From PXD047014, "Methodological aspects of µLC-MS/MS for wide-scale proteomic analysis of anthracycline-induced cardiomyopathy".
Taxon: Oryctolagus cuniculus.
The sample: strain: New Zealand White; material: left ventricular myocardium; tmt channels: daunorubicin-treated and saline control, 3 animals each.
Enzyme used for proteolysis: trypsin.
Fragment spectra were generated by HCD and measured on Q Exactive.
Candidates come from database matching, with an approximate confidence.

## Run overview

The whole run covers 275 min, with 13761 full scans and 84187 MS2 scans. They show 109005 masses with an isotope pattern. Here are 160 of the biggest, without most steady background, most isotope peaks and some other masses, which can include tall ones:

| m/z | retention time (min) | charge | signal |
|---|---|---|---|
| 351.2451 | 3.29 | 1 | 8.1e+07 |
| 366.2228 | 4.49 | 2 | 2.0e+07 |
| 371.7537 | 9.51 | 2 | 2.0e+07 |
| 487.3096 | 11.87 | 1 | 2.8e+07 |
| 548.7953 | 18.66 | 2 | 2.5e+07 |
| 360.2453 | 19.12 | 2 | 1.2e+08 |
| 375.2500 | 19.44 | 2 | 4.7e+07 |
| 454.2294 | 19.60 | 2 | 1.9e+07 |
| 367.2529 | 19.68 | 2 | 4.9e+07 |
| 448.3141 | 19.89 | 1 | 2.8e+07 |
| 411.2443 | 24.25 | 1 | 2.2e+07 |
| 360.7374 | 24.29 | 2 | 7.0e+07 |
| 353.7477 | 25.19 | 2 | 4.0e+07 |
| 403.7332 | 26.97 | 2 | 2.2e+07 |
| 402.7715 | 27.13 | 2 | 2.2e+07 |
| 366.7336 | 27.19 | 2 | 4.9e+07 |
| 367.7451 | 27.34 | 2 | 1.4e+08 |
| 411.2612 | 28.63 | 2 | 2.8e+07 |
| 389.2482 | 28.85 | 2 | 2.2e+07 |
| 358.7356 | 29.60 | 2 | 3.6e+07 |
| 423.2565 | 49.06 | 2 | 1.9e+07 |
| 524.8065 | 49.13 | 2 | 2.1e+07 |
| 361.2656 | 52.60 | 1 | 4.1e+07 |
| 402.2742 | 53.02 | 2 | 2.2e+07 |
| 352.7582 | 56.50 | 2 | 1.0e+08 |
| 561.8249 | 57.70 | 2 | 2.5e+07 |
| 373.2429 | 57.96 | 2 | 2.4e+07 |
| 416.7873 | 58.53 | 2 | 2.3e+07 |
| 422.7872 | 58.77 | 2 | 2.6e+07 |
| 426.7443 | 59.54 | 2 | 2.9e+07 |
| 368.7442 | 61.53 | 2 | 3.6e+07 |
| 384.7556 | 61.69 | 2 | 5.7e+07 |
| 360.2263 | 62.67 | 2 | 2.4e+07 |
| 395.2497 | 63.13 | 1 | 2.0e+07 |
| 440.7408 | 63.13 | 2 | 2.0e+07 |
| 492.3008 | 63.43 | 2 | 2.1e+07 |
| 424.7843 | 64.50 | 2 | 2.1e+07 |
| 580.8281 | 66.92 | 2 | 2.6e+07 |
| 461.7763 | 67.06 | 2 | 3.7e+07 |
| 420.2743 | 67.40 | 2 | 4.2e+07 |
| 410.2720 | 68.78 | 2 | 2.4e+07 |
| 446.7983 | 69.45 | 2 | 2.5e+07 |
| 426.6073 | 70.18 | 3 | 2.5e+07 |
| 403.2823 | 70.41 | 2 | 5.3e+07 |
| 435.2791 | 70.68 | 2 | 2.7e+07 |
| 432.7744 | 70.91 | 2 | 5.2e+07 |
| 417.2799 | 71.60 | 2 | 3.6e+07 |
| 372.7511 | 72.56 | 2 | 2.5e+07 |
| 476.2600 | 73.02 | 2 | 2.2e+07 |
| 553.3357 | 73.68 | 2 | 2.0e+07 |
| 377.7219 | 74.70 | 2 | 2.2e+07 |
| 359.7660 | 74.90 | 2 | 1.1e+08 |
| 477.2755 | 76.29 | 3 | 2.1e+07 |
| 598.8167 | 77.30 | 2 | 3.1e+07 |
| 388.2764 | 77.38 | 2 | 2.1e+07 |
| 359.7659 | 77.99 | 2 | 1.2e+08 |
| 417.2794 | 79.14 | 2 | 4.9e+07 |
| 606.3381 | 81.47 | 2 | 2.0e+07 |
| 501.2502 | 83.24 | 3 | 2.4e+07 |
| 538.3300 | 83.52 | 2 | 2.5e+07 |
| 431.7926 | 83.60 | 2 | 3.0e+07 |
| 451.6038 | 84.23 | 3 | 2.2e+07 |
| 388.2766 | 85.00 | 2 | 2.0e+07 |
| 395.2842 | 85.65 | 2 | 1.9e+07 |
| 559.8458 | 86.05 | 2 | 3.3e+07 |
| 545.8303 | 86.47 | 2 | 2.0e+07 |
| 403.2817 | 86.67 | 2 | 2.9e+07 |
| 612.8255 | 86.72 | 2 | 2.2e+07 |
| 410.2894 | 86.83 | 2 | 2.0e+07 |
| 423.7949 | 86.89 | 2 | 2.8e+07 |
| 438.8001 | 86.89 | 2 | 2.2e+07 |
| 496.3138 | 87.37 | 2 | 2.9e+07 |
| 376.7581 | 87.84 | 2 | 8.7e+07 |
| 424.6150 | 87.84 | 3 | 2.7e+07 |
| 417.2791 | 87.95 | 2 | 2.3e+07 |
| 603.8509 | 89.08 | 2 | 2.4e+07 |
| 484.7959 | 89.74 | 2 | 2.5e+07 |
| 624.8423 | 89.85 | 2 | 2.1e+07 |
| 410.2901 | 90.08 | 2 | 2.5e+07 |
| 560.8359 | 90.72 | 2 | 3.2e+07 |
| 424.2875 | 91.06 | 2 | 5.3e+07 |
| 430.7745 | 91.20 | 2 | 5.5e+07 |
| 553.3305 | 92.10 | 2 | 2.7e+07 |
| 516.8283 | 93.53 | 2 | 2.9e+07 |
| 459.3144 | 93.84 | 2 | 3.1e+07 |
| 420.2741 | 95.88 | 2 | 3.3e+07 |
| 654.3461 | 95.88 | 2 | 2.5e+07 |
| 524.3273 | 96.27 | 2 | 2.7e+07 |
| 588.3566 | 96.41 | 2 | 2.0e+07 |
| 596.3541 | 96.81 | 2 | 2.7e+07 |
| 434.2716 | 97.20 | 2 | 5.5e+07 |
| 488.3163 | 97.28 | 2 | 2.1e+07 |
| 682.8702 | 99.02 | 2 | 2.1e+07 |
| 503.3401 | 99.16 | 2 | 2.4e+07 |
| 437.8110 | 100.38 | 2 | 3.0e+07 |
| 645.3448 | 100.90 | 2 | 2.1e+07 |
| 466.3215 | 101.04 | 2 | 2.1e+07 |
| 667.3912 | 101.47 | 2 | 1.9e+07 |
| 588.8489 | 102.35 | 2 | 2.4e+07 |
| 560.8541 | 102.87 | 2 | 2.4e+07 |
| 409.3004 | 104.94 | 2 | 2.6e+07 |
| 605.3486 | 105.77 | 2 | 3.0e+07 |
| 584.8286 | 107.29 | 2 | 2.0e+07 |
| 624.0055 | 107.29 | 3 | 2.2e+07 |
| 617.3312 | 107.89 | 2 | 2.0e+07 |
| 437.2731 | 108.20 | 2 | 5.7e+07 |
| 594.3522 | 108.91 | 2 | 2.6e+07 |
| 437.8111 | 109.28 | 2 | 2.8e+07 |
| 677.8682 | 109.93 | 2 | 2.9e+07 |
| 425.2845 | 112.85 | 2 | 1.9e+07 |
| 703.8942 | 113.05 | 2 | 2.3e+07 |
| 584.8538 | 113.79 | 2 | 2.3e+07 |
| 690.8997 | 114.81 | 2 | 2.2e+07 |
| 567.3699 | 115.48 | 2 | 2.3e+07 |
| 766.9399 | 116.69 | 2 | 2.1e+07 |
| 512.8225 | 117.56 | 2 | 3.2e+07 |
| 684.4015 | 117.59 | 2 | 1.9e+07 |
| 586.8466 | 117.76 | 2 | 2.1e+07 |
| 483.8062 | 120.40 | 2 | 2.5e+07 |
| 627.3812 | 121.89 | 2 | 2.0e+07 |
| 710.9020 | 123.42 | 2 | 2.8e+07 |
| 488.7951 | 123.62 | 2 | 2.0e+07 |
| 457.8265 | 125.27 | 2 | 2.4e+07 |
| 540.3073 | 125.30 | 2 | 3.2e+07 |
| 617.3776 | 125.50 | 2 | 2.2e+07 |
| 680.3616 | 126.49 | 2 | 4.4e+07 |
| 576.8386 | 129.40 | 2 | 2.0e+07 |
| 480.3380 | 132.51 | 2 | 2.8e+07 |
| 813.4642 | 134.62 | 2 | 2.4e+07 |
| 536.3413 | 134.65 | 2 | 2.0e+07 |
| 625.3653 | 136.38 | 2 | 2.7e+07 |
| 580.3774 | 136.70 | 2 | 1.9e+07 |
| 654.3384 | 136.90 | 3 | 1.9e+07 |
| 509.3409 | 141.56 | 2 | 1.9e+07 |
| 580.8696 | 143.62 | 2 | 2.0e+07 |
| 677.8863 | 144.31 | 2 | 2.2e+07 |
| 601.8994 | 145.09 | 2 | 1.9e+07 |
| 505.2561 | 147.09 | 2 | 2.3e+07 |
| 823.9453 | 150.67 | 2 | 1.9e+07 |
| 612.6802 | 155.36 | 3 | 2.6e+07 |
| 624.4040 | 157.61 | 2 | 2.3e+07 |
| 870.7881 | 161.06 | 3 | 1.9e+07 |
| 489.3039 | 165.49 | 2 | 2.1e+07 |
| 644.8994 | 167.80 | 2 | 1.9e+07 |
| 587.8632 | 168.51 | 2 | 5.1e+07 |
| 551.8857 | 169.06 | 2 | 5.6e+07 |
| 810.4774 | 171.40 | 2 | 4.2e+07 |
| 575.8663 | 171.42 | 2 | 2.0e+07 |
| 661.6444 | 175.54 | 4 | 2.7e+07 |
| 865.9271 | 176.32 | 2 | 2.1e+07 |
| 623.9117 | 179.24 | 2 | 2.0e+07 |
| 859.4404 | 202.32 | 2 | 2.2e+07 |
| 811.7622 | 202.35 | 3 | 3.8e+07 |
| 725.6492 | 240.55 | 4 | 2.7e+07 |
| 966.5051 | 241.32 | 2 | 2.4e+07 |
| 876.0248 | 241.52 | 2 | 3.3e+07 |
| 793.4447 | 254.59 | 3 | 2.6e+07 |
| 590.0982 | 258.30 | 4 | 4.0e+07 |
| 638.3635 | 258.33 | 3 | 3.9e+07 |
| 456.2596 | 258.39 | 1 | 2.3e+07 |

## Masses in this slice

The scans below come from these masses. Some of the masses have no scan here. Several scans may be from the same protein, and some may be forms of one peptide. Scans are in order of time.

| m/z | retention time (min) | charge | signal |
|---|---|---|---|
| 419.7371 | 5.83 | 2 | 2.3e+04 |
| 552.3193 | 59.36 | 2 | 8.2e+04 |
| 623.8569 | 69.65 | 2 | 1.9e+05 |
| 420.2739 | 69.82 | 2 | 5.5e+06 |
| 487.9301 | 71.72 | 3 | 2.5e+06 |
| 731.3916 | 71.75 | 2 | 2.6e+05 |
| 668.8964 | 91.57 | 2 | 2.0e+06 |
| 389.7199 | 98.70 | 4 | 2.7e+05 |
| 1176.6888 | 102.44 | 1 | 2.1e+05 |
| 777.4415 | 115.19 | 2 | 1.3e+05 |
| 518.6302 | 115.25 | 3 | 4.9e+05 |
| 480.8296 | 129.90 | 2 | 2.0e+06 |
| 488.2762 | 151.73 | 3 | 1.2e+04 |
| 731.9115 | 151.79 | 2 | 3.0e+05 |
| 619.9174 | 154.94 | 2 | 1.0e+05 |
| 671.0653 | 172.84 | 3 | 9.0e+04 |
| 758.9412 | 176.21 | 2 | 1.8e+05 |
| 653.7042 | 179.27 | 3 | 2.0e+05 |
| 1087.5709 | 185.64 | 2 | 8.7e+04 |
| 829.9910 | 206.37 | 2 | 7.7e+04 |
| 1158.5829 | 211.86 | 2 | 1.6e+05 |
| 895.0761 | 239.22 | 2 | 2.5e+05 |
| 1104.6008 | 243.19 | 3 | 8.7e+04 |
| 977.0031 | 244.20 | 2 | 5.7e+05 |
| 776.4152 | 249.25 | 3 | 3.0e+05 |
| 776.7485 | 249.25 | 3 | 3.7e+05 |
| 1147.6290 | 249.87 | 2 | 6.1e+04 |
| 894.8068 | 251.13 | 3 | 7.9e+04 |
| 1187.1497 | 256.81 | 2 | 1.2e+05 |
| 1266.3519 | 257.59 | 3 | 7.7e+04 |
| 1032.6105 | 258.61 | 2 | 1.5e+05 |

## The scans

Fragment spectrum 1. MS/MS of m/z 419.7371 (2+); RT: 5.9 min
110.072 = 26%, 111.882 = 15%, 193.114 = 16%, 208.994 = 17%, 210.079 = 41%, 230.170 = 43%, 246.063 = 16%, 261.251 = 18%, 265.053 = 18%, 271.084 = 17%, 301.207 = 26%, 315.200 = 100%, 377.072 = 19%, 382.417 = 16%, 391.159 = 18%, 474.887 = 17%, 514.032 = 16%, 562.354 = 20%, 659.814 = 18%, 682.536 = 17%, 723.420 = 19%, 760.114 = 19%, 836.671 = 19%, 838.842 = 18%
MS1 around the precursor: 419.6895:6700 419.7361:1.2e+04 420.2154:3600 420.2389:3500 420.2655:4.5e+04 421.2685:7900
Rank 1: no peptide assigned

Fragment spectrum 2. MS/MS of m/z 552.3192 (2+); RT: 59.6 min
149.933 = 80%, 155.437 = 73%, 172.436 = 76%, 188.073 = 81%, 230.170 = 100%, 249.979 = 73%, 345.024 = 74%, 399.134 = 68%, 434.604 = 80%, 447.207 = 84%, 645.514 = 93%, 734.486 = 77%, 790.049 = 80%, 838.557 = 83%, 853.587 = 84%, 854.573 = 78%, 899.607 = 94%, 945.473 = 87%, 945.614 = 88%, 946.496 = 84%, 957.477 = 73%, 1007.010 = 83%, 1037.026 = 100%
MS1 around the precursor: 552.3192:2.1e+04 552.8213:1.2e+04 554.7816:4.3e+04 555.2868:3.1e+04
Rank 1: no confident match

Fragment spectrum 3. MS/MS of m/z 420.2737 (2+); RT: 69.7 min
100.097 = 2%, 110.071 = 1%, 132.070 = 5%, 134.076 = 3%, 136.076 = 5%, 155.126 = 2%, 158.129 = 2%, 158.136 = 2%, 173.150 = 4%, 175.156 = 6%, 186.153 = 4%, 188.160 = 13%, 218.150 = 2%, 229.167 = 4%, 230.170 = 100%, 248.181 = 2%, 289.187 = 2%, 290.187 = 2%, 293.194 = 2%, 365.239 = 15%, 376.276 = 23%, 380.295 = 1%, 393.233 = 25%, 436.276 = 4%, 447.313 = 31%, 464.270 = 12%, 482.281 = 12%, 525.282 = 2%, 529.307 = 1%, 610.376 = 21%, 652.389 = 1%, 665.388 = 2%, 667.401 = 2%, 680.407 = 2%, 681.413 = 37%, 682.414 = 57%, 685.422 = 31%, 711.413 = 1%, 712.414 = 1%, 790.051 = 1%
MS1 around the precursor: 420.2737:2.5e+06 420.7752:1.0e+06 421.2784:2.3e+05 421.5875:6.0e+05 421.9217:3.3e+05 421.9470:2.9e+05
Rank 1: no confident match

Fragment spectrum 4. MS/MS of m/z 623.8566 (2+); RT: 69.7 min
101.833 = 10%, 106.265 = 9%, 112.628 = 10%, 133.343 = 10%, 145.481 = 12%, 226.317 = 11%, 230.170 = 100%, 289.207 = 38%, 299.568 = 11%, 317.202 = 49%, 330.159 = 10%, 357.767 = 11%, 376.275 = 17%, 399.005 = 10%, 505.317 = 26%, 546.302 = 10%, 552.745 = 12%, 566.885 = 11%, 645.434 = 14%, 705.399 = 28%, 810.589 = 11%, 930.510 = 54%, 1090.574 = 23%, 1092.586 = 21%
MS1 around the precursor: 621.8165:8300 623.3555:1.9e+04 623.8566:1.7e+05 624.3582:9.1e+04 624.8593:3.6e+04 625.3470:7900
Rank 1: [TMT6plex]-SPQAEEK[TMT6plex] (medium)
Source protein: DnaJ heat shock protein family (Hsp40) member B4 (DNAJB4, G1T3U5), if the peptide is right
Peaks accounted for:
whole tag	230.170
a1	289.207
b1	317.202
y1	376.275
y2	505.317
y4	705.399
y6	930.510

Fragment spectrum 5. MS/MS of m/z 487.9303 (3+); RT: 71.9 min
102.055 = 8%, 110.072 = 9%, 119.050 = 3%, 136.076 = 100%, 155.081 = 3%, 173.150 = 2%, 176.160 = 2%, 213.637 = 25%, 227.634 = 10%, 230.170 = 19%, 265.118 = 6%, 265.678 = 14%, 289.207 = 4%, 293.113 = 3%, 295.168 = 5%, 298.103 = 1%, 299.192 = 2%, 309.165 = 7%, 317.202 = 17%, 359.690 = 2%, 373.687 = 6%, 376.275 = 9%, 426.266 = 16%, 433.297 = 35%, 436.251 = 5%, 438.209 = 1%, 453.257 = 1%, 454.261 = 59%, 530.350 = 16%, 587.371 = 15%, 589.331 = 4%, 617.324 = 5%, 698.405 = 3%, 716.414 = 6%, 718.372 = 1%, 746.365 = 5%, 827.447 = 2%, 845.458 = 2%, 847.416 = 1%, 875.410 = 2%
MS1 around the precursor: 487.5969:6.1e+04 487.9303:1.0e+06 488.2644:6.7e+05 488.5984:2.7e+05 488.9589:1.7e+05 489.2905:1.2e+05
Rank 1: [TMT6plex]-SHYEEGPGK[TMT6plex] (high)
Source protein: Cytochrome c oxidase subunit 7C, mitochondrial (LOC108175479, A0A5F9DSP5)
Peaks accounted for:
E immonium	102.055
H immonium	110.072
Y immonium	136.076
int. GP	155.081
b2^2+	227.634
whole tag	230.170
int. YE-CO	265.118
y3^2+	265.678
a1	289.207
int. YE	293.113
b3^2+	309.165
b1	317.202
b4^2+	373.687
y1	376.275
a2	426.266
y2	433.297
b2-H2O	436.251
b5^2+	438.209
b2	454.261
y3	530.350
y4	587.371
a3	589.331
b3	617.324
y5-H2O	698.405
y5	716.414
a4	718.372
b4	746.365
y6-H2O	827.447
y6	845.458
a5	847.416
b5	875.410

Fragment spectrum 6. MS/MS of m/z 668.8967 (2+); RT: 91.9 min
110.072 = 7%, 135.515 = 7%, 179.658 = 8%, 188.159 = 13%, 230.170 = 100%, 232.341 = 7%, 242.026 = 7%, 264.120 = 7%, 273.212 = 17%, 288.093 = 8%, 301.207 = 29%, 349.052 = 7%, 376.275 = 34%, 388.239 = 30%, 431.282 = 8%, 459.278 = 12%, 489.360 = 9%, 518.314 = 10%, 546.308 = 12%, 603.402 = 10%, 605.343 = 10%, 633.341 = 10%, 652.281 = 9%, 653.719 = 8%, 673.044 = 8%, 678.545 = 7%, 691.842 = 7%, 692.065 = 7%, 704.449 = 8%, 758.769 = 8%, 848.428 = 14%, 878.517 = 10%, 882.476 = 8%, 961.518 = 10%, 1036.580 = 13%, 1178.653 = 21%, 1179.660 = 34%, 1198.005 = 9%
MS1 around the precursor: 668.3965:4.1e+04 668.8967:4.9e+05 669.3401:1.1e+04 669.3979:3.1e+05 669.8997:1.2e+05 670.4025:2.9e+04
Rank 1: no peptide assigned

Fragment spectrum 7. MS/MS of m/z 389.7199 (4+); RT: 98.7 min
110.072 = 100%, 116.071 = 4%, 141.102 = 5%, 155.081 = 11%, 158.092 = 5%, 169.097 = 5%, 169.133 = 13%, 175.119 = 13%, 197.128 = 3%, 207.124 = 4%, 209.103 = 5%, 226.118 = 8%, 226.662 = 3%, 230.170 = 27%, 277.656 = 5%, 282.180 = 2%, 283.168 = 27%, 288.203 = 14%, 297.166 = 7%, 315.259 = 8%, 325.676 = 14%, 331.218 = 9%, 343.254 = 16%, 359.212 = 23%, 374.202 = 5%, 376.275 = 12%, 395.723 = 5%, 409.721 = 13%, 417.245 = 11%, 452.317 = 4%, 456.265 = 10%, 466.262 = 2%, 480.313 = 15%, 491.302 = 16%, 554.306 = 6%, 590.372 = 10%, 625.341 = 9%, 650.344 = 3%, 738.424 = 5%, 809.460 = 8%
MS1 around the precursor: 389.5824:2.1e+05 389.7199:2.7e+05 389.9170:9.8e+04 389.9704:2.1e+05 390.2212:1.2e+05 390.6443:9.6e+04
Rank 1: [TMT6plex]-EPHGPALAHELR (high)
Source protein: Methanethiol oxidase (SELENBP1, A0A5F9D1J7)
Peaks accounted for:
H immonium	110.072
int. PA-CO	141.102
int. GP	155.081
y1-NH3	158.092
int. PA	169.097
y1	175.119
int. AH	209.103
int. GPA	226.118
whole tag	230.170
y4^2+	277.656
int. PAL	282.180
y2	288.203
b3^2+	297.166
b4^2+	325.676
a1	331.218
b1	359.212
b5^2+	374.202
b6^2+	409.721
y3	417.245
b2	456.265
b7^2+	466.262
y4	554.306
y5	625.341
b4	650.344
y6	738.424
y7	809.460

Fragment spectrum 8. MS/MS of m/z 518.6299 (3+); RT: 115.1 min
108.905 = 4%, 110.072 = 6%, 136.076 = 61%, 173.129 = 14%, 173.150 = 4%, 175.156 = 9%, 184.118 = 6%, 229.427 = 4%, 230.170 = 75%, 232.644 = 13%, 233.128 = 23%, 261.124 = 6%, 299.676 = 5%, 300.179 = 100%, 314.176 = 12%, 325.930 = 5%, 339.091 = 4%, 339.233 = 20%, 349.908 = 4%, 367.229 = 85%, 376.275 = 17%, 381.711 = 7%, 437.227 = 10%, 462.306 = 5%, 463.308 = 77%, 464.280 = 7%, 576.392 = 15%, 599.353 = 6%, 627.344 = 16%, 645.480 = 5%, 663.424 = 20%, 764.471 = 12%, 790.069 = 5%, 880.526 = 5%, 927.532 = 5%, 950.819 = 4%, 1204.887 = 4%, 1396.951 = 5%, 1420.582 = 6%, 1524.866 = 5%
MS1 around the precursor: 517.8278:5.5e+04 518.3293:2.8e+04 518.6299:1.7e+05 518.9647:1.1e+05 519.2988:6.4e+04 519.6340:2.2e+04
Rank 1: [TMT6plex]-HPYYTSISK[TMT6plex] (high)
Source protein: Phosphoglycerate mutase (PGAM2, G1U7S4)
Peaks accounted for:
H immonium	110.072
Y immonium	136.076
b1^2+	184.118
whole tag	230.170
b2^2+	232.644
int. PY-CO	233.128
int. PY	261.124
b3^2+	314.176
a1	339.233
b1	367.229
y1	376.275
b5-H2O^2+	437.227
y2	463.308
b2	464.280
y3	576.392
a3	599.353
b3	627.344
y4	663.424
y5	764.471
y6	927.532

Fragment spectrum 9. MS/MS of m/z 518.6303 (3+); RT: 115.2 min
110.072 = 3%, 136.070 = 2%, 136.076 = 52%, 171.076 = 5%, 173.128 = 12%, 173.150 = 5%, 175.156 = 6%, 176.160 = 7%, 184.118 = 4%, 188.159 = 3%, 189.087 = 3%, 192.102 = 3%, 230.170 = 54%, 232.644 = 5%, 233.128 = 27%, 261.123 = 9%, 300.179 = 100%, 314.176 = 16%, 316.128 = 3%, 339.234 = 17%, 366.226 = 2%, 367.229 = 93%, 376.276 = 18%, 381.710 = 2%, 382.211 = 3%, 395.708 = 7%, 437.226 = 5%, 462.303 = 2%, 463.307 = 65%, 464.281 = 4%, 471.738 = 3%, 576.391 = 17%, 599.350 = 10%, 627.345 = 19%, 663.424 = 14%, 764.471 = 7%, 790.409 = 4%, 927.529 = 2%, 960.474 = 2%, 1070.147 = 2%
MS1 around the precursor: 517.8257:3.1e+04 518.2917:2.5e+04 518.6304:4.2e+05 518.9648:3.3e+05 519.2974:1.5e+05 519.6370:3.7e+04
Same precursor as scan 8 and at about the same time. Shared peaks include that scan's b3, b3^2+, y1, y2, y3, y4, y5 and y6.
Rank 1: [TMT6plex]-HPYYTSISK[TMT6plex] (high)
Source protein: Phosphoglycerate mutase (PGAM2, G1U7S4)
Peaks accounted for:
H immonium	110.072
Y immonium	136.076
int. TS-H2O	171.076
b1^2+	184.118
int. TS	189.087
whole tag	230.170
b2^2+	232.644
int. PY-CO	233.128
int. PY	261.123
b3^2+	314.176
a1	339.234
b1	367.229
y1	376.276
b4^2+	395.708
b5-H2O^2+	437.226
y2	463.307
b2	464.281
y3	576.391
a3	599.350
b3	627.345
y4	663.424
y5	764.471
b4	790.409
y6	927.529
b6-H2O	960.474

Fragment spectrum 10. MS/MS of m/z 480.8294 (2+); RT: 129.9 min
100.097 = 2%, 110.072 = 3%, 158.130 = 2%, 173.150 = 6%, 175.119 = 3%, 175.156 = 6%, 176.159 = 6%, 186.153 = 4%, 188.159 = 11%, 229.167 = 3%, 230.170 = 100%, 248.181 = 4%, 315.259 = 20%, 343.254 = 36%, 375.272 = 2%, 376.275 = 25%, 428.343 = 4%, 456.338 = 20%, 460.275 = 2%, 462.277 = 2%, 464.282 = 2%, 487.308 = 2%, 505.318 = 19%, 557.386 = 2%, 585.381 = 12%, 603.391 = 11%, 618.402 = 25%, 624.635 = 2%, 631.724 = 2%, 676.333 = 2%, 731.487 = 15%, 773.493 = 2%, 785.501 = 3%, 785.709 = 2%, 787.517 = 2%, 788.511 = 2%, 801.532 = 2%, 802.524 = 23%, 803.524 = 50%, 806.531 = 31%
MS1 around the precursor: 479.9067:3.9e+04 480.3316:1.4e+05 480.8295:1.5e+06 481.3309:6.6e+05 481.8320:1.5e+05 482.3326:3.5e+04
Rank 1: no reliable match

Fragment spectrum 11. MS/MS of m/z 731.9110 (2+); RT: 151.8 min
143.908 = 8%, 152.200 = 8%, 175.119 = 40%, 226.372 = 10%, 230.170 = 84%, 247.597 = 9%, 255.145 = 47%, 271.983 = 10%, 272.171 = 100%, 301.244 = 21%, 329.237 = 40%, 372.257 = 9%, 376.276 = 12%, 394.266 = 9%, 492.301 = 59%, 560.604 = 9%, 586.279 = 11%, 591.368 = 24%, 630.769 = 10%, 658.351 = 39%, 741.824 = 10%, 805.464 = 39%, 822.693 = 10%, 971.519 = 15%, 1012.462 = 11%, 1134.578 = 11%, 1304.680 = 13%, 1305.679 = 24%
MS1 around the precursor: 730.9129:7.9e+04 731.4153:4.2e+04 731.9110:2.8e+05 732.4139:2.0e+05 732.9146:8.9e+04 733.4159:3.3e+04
Rank 1: [TMT6plex]-VYVVDVASEPR (high)
Source protein: Methanethiol oxidase (SELENBP1, A0A5F9D1J7)
Peaks accounted for:
y1	175.119
whole tag	230.170
y2-NH3	255.145
y2	272.171
a1	301.244
b1	329.237
b2	492.301
b3	591.368
y6	658.351
b5	805.464
y9	971.519
y10	1134.578

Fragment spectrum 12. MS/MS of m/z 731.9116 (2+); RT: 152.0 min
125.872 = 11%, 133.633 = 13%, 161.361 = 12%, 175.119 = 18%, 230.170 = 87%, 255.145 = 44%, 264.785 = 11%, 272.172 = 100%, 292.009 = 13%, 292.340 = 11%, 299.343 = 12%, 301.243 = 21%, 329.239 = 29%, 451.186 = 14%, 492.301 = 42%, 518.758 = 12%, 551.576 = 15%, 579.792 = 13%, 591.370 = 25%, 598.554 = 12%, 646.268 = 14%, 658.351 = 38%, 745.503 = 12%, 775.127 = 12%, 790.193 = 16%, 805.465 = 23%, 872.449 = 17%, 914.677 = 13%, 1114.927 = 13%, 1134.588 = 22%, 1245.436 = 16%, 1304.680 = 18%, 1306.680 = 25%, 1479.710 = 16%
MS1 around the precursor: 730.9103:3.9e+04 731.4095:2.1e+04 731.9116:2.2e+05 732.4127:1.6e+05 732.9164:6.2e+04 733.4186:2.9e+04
The same precursor as scan 11 and at about the same time. Shared peaks include that scan's b1, b2, b3, b5, y1, y2, y6 and y10.
Rank 1: [TMT6plex]-VYVVDVASEPR (high)
Source protein: Methanethiol oxidase (SELENBP1, A0A5F9D1J7)
Peaks accounted for:
y1	175.119
whole tag	230.170
y2-NH3	255.145
y2	272.172
a1	301.243
b1	329.239
b2	492.301
b3	591.370
y6	658.351
b5	805.465
y8	872.449
y10	1134.588

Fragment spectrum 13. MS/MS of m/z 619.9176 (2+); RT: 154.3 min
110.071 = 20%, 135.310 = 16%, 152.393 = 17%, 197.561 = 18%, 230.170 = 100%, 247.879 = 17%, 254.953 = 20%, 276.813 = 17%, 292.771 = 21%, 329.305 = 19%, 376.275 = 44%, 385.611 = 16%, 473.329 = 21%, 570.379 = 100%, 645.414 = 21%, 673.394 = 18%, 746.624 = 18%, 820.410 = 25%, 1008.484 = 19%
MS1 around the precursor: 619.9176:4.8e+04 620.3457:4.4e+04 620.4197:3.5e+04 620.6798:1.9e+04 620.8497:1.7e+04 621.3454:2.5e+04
Rank 1: [TMT6plex]-VIQVPPK[TMT6plex] (very low)
Source protein: Methanethiol oxidase (SELENBP1, A0A5F9D1J7), if the peptide is right
Peaks accounted for:
whole tag	230.170
y1	376.275
y2	473.329
b3	570.379

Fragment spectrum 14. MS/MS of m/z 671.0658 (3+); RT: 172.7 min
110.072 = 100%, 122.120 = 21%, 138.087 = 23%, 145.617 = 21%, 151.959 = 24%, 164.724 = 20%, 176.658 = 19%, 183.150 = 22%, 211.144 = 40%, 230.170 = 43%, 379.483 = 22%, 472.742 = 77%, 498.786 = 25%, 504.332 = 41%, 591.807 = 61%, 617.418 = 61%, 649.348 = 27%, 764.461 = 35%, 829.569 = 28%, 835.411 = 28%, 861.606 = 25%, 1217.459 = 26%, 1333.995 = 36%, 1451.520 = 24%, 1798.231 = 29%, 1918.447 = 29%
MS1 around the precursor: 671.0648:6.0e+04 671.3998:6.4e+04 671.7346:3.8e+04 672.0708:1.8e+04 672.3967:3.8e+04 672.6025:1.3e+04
Rank 1: [TMT6plex]-YQQEGHPLIVLAGK[TMT6plex] (fairly high)
Source protein: Cytoplasmic aconitate hydratase (ACO1, Q01059)
Peaks accounted for:
H immonium	110.072
whole tag	230.170
y3	504.332
b8^2+	591.807
y4	617.418
b3	649.348
y6	829.569
b5	835.411

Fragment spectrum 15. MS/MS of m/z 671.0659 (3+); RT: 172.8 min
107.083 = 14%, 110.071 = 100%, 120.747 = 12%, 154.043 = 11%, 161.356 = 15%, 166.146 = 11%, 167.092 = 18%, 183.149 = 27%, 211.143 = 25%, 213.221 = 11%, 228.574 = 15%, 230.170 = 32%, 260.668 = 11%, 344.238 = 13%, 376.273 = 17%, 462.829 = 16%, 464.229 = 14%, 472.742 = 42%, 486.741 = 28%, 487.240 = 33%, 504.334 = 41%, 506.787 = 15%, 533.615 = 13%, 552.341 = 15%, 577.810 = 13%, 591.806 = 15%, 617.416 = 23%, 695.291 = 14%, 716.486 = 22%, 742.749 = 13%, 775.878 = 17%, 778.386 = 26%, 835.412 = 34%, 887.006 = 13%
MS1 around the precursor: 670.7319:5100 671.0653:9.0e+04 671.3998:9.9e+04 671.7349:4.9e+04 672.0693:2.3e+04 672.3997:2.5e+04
The same precursor as scan 14 and at about the same time. Recurring here: scan 14's b5, b8^2+, y3 and y4.
Rank 1: [TMT6plex]-YQQEGHPLIVLAGK[TMT6plex] (high)
Source protein: Cytoplasmic aconitate hydratase (ACO1, Q01059)
Peaks accounted for:
H immonium	110.071
int. PL-CO	183.149
int. PL	211.143
whole tag	230.170
y1	376.273
b6^2+	486.741
b6^2+ M+1	487.240
y3	504.334
b8^2+	591.806
y4	617.416
y5	716.486
b4	778.386
b5	835.412

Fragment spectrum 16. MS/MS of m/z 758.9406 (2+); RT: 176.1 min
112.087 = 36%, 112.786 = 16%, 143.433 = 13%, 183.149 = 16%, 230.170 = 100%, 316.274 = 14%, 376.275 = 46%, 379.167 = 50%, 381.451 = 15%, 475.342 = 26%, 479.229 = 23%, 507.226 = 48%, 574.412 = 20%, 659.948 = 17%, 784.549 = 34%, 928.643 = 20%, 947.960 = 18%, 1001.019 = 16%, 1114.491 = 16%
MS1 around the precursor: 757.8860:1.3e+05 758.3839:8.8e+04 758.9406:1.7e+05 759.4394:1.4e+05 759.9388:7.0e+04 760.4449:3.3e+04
Rank 1: [TMT6plex]-C[Methylthio]QPEPLVVK[TMT6plex] (high)
Source protein: Methanethiol oxidase (SELENBP1, A0A5F9D1J7)
Peaks accounted for:
whole tag	230.170
y1	376.275
b1	379.167
y2	475.342
a2	479.229
b2	507.226
y3	574.412
y5	784.549

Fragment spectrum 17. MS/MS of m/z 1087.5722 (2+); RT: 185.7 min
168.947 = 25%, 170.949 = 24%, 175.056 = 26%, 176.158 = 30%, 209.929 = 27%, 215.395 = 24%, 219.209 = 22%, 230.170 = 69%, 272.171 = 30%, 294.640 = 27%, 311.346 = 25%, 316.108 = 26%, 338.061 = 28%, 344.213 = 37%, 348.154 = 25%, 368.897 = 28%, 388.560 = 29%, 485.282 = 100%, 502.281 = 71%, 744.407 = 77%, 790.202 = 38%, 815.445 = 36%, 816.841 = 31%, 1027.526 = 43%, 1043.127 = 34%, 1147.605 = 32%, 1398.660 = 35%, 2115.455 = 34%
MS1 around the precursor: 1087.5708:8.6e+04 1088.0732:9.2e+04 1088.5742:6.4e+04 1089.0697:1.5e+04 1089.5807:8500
Rank 1: [TMT6plex]-NTGIEAPDYLATVDVNPR (fairly high)
Source protein: Methanethiol oxidase (SELENBP1, A0A5F9D1J7)
Peaks accounted for:
whole tag	230.170
y2	272.171
b1	344.213
y4	485.282
b3	502.281
b5	744.407
b6	815.445
b8	1027.526
y10	1147.605

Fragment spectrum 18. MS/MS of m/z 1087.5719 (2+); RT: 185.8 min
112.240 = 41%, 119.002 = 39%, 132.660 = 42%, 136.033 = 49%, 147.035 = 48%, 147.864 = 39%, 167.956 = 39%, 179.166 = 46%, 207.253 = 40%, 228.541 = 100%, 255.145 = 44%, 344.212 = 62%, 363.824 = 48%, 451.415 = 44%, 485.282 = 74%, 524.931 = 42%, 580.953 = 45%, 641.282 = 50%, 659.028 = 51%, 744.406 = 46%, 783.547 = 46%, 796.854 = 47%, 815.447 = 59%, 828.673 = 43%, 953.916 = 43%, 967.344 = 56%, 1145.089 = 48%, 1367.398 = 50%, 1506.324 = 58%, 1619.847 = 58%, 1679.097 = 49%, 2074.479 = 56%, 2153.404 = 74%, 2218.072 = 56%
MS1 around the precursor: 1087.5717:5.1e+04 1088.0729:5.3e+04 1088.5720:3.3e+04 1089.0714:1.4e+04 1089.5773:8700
Same precursor as scan 17 and at about the same time. Recurring here: scan 17's b1, b5, b6 and y4.
Rank 1: [TMT6plex]-NTGIEAPDYLATVDVNPR (low)
Source protein: Methanethiol oxidase (SELENBP1, A0A5F9D1J7), if the peptide is right
Peaks accounted for:
y2-NH3	255.145
b1	344.212
y4	485.282
b5	744.406
b6	815.447

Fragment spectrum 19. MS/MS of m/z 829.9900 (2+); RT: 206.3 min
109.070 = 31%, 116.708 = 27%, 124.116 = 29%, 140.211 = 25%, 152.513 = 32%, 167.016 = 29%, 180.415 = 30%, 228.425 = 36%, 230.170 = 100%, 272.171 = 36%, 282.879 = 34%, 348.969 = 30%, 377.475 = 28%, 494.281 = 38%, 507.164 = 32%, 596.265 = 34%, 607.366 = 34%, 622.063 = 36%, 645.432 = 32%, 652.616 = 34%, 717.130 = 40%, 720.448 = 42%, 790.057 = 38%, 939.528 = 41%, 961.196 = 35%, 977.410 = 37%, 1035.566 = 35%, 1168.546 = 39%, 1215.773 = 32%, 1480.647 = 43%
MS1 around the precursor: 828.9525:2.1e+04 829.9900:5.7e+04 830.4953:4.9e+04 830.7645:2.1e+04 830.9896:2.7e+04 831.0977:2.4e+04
Rank 1: [TMT6plex]-YTIIIPENLTPR (fairly high)
Source protein: Cytoplasmic aconitate hydratase (ACO1, Q01059)
Peaks accounted for:
whole tag	230.170
y2	272.171
b2	494.281
b3	607.366
b4	720.448
y8	939.528

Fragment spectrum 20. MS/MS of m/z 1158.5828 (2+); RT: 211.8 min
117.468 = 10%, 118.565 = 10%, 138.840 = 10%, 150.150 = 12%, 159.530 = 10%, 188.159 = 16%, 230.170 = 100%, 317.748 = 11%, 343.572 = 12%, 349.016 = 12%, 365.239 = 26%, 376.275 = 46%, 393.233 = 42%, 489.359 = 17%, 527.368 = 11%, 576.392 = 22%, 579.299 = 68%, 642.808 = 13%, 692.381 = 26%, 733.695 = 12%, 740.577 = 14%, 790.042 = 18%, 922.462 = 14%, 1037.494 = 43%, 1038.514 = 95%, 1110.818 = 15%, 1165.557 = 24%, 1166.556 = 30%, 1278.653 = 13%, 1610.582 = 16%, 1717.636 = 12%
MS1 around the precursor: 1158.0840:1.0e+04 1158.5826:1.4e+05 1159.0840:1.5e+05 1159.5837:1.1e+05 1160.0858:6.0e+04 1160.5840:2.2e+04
Rank 1: [TMT6plex]-YADLTEDQLPSC[Methylthio]ESLK[TMT6plex] (high)
Source protein: a variant or close relative of Phosphoglycerate mutase (PGAM2, G1U7S4)
Peaks accounted for:
whole tag	230.170
a1	365.239
y1	376.275
b1	393.233
y2	489.359
y3	576.392
b3	579.299
b4	692.381
b6	922.462
b7	1037.494
y7	1038.514
b8	1165.557
b8 M+1	1166.556

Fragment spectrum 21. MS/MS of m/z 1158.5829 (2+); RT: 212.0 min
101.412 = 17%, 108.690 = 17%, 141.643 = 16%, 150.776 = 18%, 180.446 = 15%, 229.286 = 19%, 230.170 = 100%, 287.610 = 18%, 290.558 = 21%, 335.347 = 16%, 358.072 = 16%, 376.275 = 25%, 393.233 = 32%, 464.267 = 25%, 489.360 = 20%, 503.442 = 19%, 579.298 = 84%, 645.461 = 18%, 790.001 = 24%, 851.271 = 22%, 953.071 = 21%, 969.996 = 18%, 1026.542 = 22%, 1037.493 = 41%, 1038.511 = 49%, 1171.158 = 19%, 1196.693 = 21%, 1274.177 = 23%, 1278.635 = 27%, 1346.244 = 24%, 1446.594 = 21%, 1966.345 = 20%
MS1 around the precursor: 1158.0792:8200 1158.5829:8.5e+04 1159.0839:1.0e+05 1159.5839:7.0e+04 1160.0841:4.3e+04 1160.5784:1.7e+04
The same precursor as scan 20 and at about the same time. Recurring here: scan 20's b1, b3, b7, y1, y2 and y7.
Rank 1: [TMT6plex]-YADLTEDQLPSC[Methylthio]ESLK[TMT6plex] (fairly high)
Source protein: a variant or close relative of Phosphoglycerate mutase (PGAM2, G1U7S4)
Peaks accounted for:
whole tag	230.170
y1	376.275
b1	393.233
b2	464.267
y2	489.360
b3	579.298
b7	1037.493
y7	1038.511
b9	1278.635

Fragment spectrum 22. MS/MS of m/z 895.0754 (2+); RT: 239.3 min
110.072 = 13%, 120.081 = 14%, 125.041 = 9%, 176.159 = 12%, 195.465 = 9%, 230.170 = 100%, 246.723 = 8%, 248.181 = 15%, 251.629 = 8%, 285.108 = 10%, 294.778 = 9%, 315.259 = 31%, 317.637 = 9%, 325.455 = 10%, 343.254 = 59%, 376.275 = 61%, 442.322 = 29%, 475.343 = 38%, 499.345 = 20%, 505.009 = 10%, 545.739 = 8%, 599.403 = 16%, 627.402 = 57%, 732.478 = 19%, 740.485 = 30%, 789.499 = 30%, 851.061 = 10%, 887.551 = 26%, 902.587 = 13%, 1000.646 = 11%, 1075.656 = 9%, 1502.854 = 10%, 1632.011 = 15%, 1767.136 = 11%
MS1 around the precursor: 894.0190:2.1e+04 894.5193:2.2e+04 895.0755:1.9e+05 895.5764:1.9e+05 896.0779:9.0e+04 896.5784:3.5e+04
Rank 1: [TMT6plex]-LVGQIFLGGSIVK[TMT6plex] (high)
Source protein: Methanethiol oxidase (SELENBP1, A0A5F9D1J7)
Peaks accounted for:
F immonium	120.081
whole tag	230.170
a1	315.259
b1	343.254
y1	376.275
b2	442.322
y2	475.343
b3	499.345
a4	599.403
b4	627.402
y5	732.478
b5	740.485
y6	789.499
b6	887.551
y7	902.587
b7	1000.646

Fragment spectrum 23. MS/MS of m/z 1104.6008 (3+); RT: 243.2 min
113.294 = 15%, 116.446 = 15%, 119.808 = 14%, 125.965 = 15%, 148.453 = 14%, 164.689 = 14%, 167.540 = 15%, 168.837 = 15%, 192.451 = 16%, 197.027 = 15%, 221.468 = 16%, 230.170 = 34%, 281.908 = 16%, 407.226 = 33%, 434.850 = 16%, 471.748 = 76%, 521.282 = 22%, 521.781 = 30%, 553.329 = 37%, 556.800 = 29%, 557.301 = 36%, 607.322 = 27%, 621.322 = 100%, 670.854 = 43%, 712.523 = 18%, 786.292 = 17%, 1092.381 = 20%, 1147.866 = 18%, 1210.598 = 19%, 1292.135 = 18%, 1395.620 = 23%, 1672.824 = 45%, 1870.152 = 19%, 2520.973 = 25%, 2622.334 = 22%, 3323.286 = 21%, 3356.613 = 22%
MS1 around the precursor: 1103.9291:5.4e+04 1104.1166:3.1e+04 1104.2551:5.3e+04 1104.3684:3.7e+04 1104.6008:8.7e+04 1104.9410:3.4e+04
Rank 1: [TMT6plex]-SVHPYEVAEVIALPVEQGNSPYLQWVR via the M+2 peak (fairly high)
Source protein: Protein CutA (CUTA, G1TN86)
Peaks accounted for:
whole tag	230.170
b5^2+	407.226
b6^2+	471.748
b7^2+	521.282
b7^2+ M+1	521.781
b3	553.329
b8^2+	556.800
b8^2+ M+1	557.301
b9^2+	621.322
b10^2+	670.854

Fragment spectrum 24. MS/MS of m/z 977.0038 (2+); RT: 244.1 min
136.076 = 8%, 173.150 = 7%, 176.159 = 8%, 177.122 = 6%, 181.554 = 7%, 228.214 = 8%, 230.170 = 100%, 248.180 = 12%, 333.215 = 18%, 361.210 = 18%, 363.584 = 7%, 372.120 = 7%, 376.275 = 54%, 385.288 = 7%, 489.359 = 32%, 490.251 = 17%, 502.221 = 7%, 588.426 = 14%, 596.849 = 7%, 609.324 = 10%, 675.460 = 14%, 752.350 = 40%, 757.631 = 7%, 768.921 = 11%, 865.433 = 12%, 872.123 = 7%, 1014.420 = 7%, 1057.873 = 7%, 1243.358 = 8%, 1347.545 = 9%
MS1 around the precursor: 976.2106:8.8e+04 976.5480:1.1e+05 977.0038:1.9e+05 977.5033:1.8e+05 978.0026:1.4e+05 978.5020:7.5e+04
Rank 1: [TMT6plex]-MEFDIC[Methylthio]YTSVLK[TMT6plex] (high)
Source protein: Phosphoglycerate mutase (PGAM2, G1U7S4)
Peaks accounted for:
Y immonium	136.076
whole tag	230.170
a1	333.215
b1	361.210
y1	376.275
y2	489.359
b2	490.251
y3	588.426
a3	609.324
y4	675.460
b4	752.350
b5	865.433
b6	1014.420

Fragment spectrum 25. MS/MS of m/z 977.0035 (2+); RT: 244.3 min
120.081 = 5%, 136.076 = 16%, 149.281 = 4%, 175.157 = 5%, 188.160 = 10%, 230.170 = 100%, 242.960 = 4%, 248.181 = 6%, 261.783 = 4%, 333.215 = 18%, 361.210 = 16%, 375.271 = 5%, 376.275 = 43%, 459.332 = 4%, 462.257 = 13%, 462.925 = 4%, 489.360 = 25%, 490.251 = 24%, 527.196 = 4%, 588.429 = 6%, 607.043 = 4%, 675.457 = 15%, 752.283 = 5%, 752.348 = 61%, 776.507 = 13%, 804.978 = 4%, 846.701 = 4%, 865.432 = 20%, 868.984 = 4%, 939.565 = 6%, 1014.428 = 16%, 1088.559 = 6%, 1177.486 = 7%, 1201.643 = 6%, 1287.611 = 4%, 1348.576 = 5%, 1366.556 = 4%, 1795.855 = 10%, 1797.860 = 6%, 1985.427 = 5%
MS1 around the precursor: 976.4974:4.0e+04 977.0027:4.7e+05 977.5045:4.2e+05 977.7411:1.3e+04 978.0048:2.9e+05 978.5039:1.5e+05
Same precursor as scan 24 and at about the same time. The peaks in common include scan 24's b2, b4, b5, b6, y1, y2, y3 and y4.
Rank 1: [TMT6plex]-MEFDIC[Methylthio]YTSVLK[TMT6plex] (high)
Source protein: Phosphoglycerate mutase (PGAM2, G1U7S4)
Peaks accounted for:
F immonium	120.081
Y immonium	136.076
whole tag	230.170
a1	333.215
b1	361.210
y1	376.275
a2	462.257
y2	489.360
b2	490.251
int. IC[Methylthio]YT	527.196
y3	588.429
y4	675.457
b4	752.348
y5	776.507
b5	865.432
y6	939.565
b6	1014.428
y7	1088.559
b7	1177.486
y8	1201.643

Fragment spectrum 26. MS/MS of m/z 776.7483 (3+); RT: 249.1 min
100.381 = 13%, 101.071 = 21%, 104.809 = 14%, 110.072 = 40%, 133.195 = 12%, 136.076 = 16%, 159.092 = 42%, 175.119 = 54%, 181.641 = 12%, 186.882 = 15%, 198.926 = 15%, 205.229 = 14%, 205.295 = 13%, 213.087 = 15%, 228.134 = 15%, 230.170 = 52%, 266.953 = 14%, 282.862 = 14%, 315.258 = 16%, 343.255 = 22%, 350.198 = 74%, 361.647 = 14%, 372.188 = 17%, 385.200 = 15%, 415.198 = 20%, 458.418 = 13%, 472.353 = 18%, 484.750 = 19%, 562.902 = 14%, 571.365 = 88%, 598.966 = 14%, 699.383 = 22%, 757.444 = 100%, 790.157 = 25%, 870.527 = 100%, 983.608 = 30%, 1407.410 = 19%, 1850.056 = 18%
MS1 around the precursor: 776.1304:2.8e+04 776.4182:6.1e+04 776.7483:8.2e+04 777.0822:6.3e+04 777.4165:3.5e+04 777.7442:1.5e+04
Rank 1: [TMT6plex]-LVEWIIVQC[Methylthio]GPDVGRPDR via the M+1 peak (fairly high)
Source protein: Transgelin (LOC100009332, G1T2C4)
Peaks accounted for:
Q immonium	101.071
W immonium	159.092
y1	175.119
int. PD	213.087
int. VQ	228.134
whole tag	230.170
a1	315.258
b1	343.255
y6^2+	350.198
int. VEW	415.198
y9^2+	484.750
b3	571.365
y6	699.383
b4	757.444
b5	870.527
b6	983.608

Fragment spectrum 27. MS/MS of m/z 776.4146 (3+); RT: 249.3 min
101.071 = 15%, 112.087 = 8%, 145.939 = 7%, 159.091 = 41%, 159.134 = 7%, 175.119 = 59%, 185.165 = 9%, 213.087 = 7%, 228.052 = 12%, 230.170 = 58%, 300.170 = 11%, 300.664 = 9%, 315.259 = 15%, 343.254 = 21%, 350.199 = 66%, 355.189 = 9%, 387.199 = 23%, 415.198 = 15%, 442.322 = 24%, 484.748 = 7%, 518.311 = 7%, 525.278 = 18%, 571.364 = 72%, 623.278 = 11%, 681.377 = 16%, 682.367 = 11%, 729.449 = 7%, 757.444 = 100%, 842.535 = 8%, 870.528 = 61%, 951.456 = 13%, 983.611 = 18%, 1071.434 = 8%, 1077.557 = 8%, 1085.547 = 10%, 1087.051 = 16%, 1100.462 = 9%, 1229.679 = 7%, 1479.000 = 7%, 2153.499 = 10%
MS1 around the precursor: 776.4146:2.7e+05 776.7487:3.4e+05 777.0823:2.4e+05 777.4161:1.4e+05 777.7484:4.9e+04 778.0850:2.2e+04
Rank 1: [TMT6plex]-LVEWIIVQC[Methylthio]GPDVGRPDR (high)
Source protein: Transgelin (LOC100009332, G1T2C4)
Peaks accounted for:
Q immonium	101.071
R-NH3 immonium	112.087
W immonium	159.091
y1	175.119
int. PD	213.087
whole tag	230.170
int. WI	300.170
y5^2+	300.664
a1	315.259
b1	343.254
y6^2+	350.199
y3	387.199
int. VEW	415.198
b2	442.322
y9^2+	484.748
int. PDVGR	525.278
b3	571.364
y11^2+	623.278
y6-H2O	681.377
y6-NH3	682.367
a4	729.449
b4	757.444
a5	842.535
b5	870.528
y9-NH3	951.456
b6	983.611
y10-NH3	1100.462

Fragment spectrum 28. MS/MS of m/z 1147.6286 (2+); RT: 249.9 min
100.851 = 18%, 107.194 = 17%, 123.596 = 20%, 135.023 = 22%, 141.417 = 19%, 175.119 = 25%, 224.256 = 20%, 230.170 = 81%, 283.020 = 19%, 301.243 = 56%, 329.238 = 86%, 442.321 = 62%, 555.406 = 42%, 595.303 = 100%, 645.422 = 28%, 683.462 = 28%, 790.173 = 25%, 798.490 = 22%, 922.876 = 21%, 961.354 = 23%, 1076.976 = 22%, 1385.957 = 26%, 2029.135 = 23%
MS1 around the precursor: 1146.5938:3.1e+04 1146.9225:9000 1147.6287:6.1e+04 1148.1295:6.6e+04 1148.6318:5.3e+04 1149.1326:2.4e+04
Rank 1: [TMT6plex]-VILQDFTGVPSVVDFAAMR (fairly high)
Source protein: Cytoplasmic aconitate hydratase (ACO1, Q01059)
Peaks accounted for:
y1	175.119
whole tag	230.170
a1	301.243
b1	329.238
b2	442.321
b3	555.406
y5	595.303
b4	683.462
b5	798.490

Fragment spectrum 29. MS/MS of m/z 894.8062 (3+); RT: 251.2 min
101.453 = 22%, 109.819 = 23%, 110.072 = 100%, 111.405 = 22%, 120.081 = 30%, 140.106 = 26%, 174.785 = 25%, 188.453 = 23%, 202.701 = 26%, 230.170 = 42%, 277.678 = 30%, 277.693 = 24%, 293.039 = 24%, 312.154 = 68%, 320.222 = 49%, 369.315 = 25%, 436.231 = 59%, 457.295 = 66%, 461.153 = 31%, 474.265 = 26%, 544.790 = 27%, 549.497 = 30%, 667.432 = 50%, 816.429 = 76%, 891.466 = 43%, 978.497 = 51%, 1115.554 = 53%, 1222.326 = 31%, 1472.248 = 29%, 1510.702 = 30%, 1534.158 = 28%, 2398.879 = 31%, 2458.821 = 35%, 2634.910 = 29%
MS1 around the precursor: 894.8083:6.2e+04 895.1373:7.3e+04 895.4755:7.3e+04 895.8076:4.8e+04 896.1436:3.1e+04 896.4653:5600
Rank 1: [TMT6plex]-INPIC[Methylthio]PVDLVIDHSIQVDFNR (fairly high)
Source protein: Cytoplasmic aconitate hydratase (ACO1, Q01059)
Peaks accounted for:
H immonium	110.072
F immonium	120.081
whole tag	230.170
int. PVD	312.154
y3	436.231
b2	457.295
int. C[Methylthio]PVD	461.153
b4	667.432
b5	816.429
y7	891.466
y8	978.497
y9	1115.554

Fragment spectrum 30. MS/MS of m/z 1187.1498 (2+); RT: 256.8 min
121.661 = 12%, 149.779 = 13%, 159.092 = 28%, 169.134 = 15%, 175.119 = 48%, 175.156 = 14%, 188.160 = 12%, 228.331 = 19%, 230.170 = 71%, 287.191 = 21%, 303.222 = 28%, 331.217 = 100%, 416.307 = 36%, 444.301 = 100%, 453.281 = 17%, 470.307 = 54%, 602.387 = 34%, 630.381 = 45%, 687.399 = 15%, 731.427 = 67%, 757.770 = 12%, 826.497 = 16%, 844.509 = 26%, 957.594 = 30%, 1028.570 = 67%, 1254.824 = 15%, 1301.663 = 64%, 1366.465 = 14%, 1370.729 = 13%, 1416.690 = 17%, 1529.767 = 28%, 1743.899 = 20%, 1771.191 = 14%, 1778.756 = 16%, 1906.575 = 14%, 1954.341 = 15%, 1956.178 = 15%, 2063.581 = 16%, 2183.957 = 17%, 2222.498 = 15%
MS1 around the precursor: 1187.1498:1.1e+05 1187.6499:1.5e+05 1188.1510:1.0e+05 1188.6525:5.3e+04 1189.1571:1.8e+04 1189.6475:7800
Rank 1: [TMT6plex]-TLWTILDGTDQMWLPVVR (high)
Source protein: Phosphoglycerate mutase (PGAM2, G1U7S4)
Peaks accounted for:
W immonium	159.092
y1	175.119
whole tag	230.170
a1	303.222
b1	331.217
a2	416.307
b2	444.301
y4-NH3	453.281
y4	470.307
a3	602.387
b3	630.381
b4	731.427
b5-H2O	826.497
b5	844.509
b6	957.594
y8	1028.570
y11	1301.663
y12	1416.690
y13	1529.767
y15	1743.899

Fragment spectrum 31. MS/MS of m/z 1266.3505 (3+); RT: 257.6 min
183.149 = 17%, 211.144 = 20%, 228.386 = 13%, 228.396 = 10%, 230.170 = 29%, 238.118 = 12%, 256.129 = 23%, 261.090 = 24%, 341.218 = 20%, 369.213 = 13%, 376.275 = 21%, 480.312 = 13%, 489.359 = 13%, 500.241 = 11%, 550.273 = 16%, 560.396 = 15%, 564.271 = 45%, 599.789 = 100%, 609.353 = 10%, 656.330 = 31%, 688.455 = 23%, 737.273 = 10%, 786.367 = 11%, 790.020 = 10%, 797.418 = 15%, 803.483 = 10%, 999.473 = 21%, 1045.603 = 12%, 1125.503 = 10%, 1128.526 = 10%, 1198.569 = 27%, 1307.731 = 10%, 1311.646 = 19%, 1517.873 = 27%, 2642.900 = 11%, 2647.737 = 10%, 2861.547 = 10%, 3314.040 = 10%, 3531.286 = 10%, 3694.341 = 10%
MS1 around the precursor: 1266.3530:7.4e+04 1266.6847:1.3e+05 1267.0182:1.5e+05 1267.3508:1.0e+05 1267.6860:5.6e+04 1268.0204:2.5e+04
Rank 1: [TMT6plex]-HLEGMSDQAIMELNLPTGIPIVYELDQALK[TMT6plex] (high)
Source protein: Phosphoglycerate mutase (PGAM2, G1U7S4)
Peaks accounted for:
int. LP-CO	183.149
int. LP	211.144
whole tag	230.170
int. PTG-H2O	238.118
int. PTG	256.129
int. ME	261.090
int. LNL	341.218
int. LPTG	369.213
y1	376.275
b2	480.312
y2	489.359
b7^2+	500.241
y3	560.396
b8^2+	564.271
b9^2+	599.789
b3	609.353
b10^2+	656.330
y4	688.455
b12^2+	786.367
b5	797.418
y5	803.483
b7	999.473
y7	1045.603
b9	1198.569
y9	1307.731
b10	1311.646
y11	1517.873

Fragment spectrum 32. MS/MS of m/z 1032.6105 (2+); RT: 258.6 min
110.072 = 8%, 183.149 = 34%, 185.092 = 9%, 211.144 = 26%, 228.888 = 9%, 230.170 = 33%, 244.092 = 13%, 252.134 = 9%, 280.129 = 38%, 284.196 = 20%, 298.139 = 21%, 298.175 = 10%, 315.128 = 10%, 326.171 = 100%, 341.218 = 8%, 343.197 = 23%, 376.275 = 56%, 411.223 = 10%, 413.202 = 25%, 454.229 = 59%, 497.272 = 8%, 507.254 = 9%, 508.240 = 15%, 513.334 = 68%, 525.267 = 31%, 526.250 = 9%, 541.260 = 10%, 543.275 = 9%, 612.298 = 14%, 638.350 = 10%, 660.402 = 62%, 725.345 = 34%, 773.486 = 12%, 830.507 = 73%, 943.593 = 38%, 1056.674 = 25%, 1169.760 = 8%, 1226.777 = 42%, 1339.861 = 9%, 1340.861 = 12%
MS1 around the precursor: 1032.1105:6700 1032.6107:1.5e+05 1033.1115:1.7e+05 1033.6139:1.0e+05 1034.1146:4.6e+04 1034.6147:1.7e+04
Rank 1: [Acetyl]-ASPLDQAIGLLIGIFHK[TMT6plex] (high)
Source protein: Protein S100-A6 (S100A6, P30801)
Peaks accounted for:
H immonium	110.072
int. PL-CO	183.149
int. SP	185.092
int. PL	211.144
whole tag	230.170
int. DQ	244.092
b3-H2O	280.129
int. IGL	284.196
b3	298.139
int. SPL	298.175
int. DQA	315.128
int. PLD	326.171
y1	376.275
b4	411.223
int. SPLD	413.202
int. PLDQ	454.229
b5-H2O	508.240
y2	513.334
int. PLDQA	525.267
b5	526.250
int. PLDQAI	638.350
y3	660.402
b7	725.345
y4	773.486
y5	830.507
y6	943.593
y7	1056.674
y8	1169.760
y9	1226.777
y10	1339.861
y10 M+1	1340.861

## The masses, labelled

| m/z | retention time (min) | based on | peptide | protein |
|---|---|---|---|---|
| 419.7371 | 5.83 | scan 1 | unknown | - |
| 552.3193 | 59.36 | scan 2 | unknown | - |
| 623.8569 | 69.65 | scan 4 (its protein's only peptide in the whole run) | [TMT6plex]-SPQAEEK[TMT6plex] (uncertain) | DNAJB4, if the peptide is right (rests on one peptide) |
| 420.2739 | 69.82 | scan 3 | unknown | - |
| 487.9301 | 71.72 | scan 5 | [TMT6plex]-SHYEEGPGK[TMT6plex] | Cytochrome c oxidase subunit 7C, mitochondrial (A0A5F9DSP5) |
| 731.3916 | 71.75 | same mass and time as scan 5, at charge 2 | [TMT6plex]-SHYEEGPGK[TMT6plex] | Cytochrome c oxidase subunit 7C, mitochondrial (A0A5F9DSP5) |
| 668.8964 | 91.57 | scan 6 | unknown | - |
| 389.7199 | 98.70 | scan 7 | [TMT6plex]-EPHGPALAHELR | SELENBP1 |
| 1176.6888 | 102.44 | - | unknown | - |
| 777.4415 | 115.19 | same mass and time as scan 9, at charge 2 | [TMT6plex]-HPYYTSISK[TMT6plex] | PGAM2 |
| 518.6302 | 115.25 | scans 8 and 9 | [TMT6plex]-HPYYTSISK[TMT6plex] | PGAM2 |
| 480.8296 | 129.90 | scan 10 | unknown | - |
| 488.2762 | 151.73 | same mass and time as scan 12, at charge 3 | [TMT6plex]-VYVVDVASEPR | SELENBP1 |
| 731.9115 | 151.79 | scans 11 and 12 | [TMT6plex]-VYVVDVASEPR | SELENBP1 |
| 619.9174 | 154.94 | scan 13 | [TMT6plex]-VIQVPPK[TMT6plex] (only a guess) | SELENBP1, if the peptide is right |
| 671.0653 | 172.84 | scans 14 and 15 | [TMT6plex]-YQQEGHPLIVLAGK[TMT6plex] | ACO1 |
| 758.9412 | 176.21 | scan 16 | [TMT6plex]-C[Methylthio]QPEPLVVK[TMT6plex] | SELENBP1 |
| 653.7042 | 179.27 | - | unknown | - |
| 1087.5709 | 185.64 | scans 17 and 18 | [TMT6plex]-NTGIEAPDYLATVDVNPR | SELENBP1 |
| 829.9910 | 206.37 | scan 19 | [TMT6plex]-YTIIIPENLTPR | ACO1 |
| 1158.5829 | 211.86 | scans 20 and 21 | [TMT6plex]-YADLTEDQLPSC[Methylthio]ESLK[TMT6plex] | a variant or close relative of PGAM2 |
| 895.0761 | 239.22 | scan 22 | [TMT6plex]-LVGQIFLGGSIVK[TMT6plex] | SELENBP1 |
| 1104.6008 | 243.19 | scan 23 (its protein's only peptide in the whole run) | [TMT6plex]-SVHPYEVAEVIALPVEQGNSPYLQWVR via the M+2 peak | CUTA (rests on one peptide) |
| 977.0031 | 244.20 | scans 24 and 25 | [TMT6plex]-MEFDIC[Methylthio]YTSVLK[TMT6plex] | PGAM2 |
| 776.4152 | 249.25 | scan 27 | [TMT6plex]-LVEWIIVQC[Methylthio]GPDVGRPDR | Transgelin (G1T2C4) |
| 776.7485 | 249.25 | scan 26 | [TMT6plex]-LVEWIIVQC[Methylthio]GPDVGRPDR via the M+1 peak | Transgelin (G1T2C4) |
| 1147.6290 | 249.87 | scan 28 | [TMT6plex]-VILQDFTGVPSVVDFAAMR | ACO1 |
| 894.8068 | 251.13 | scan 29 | [TMT6plex]-INPIC[Methylthio]PVDLVIDHSIQVDFNR | ACO1 |
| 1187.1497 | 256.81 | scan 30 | [TMT6plex]-TLWTILDGTDQMWLPVVR | PGAM2 |
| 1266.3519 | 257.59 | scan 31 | [TMT6plex]-HLEGMSDQAIMELNLPTGIPIVYELDQALK[TMT6plex] | PGAM2 |
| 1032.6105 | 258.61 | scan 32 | [Acetyl]-ASPLDQAIGLLIGIFHK[TMT6plex] | S100A6 |

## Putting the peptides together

- Scans 7, 11, 12, 16, 17 and 22: 5 peptides of Methanethiol oxidase (SELENBP1, A0A5F9D1J7). These scans cover residues 60-77, 129-139, 370-382, 396-404 and 474-485 of its 497 residues. Scans 13 and 18 may belong here too.
- Scans 8, 9, 20, 21, 24, 25, 30 and 31: 5 peptides of Phosphoglycerate mutase (PGAM2, G1U7S4) or of its close relatives.
- Scans 14, 15, 19, 28 and 29: 4 peptides of Cytoplasmic aconitate hydratase (ACO1, Q01059). These scans cover residues 83-101, 114-134, 759-772 and 835-846 of its 889 residues.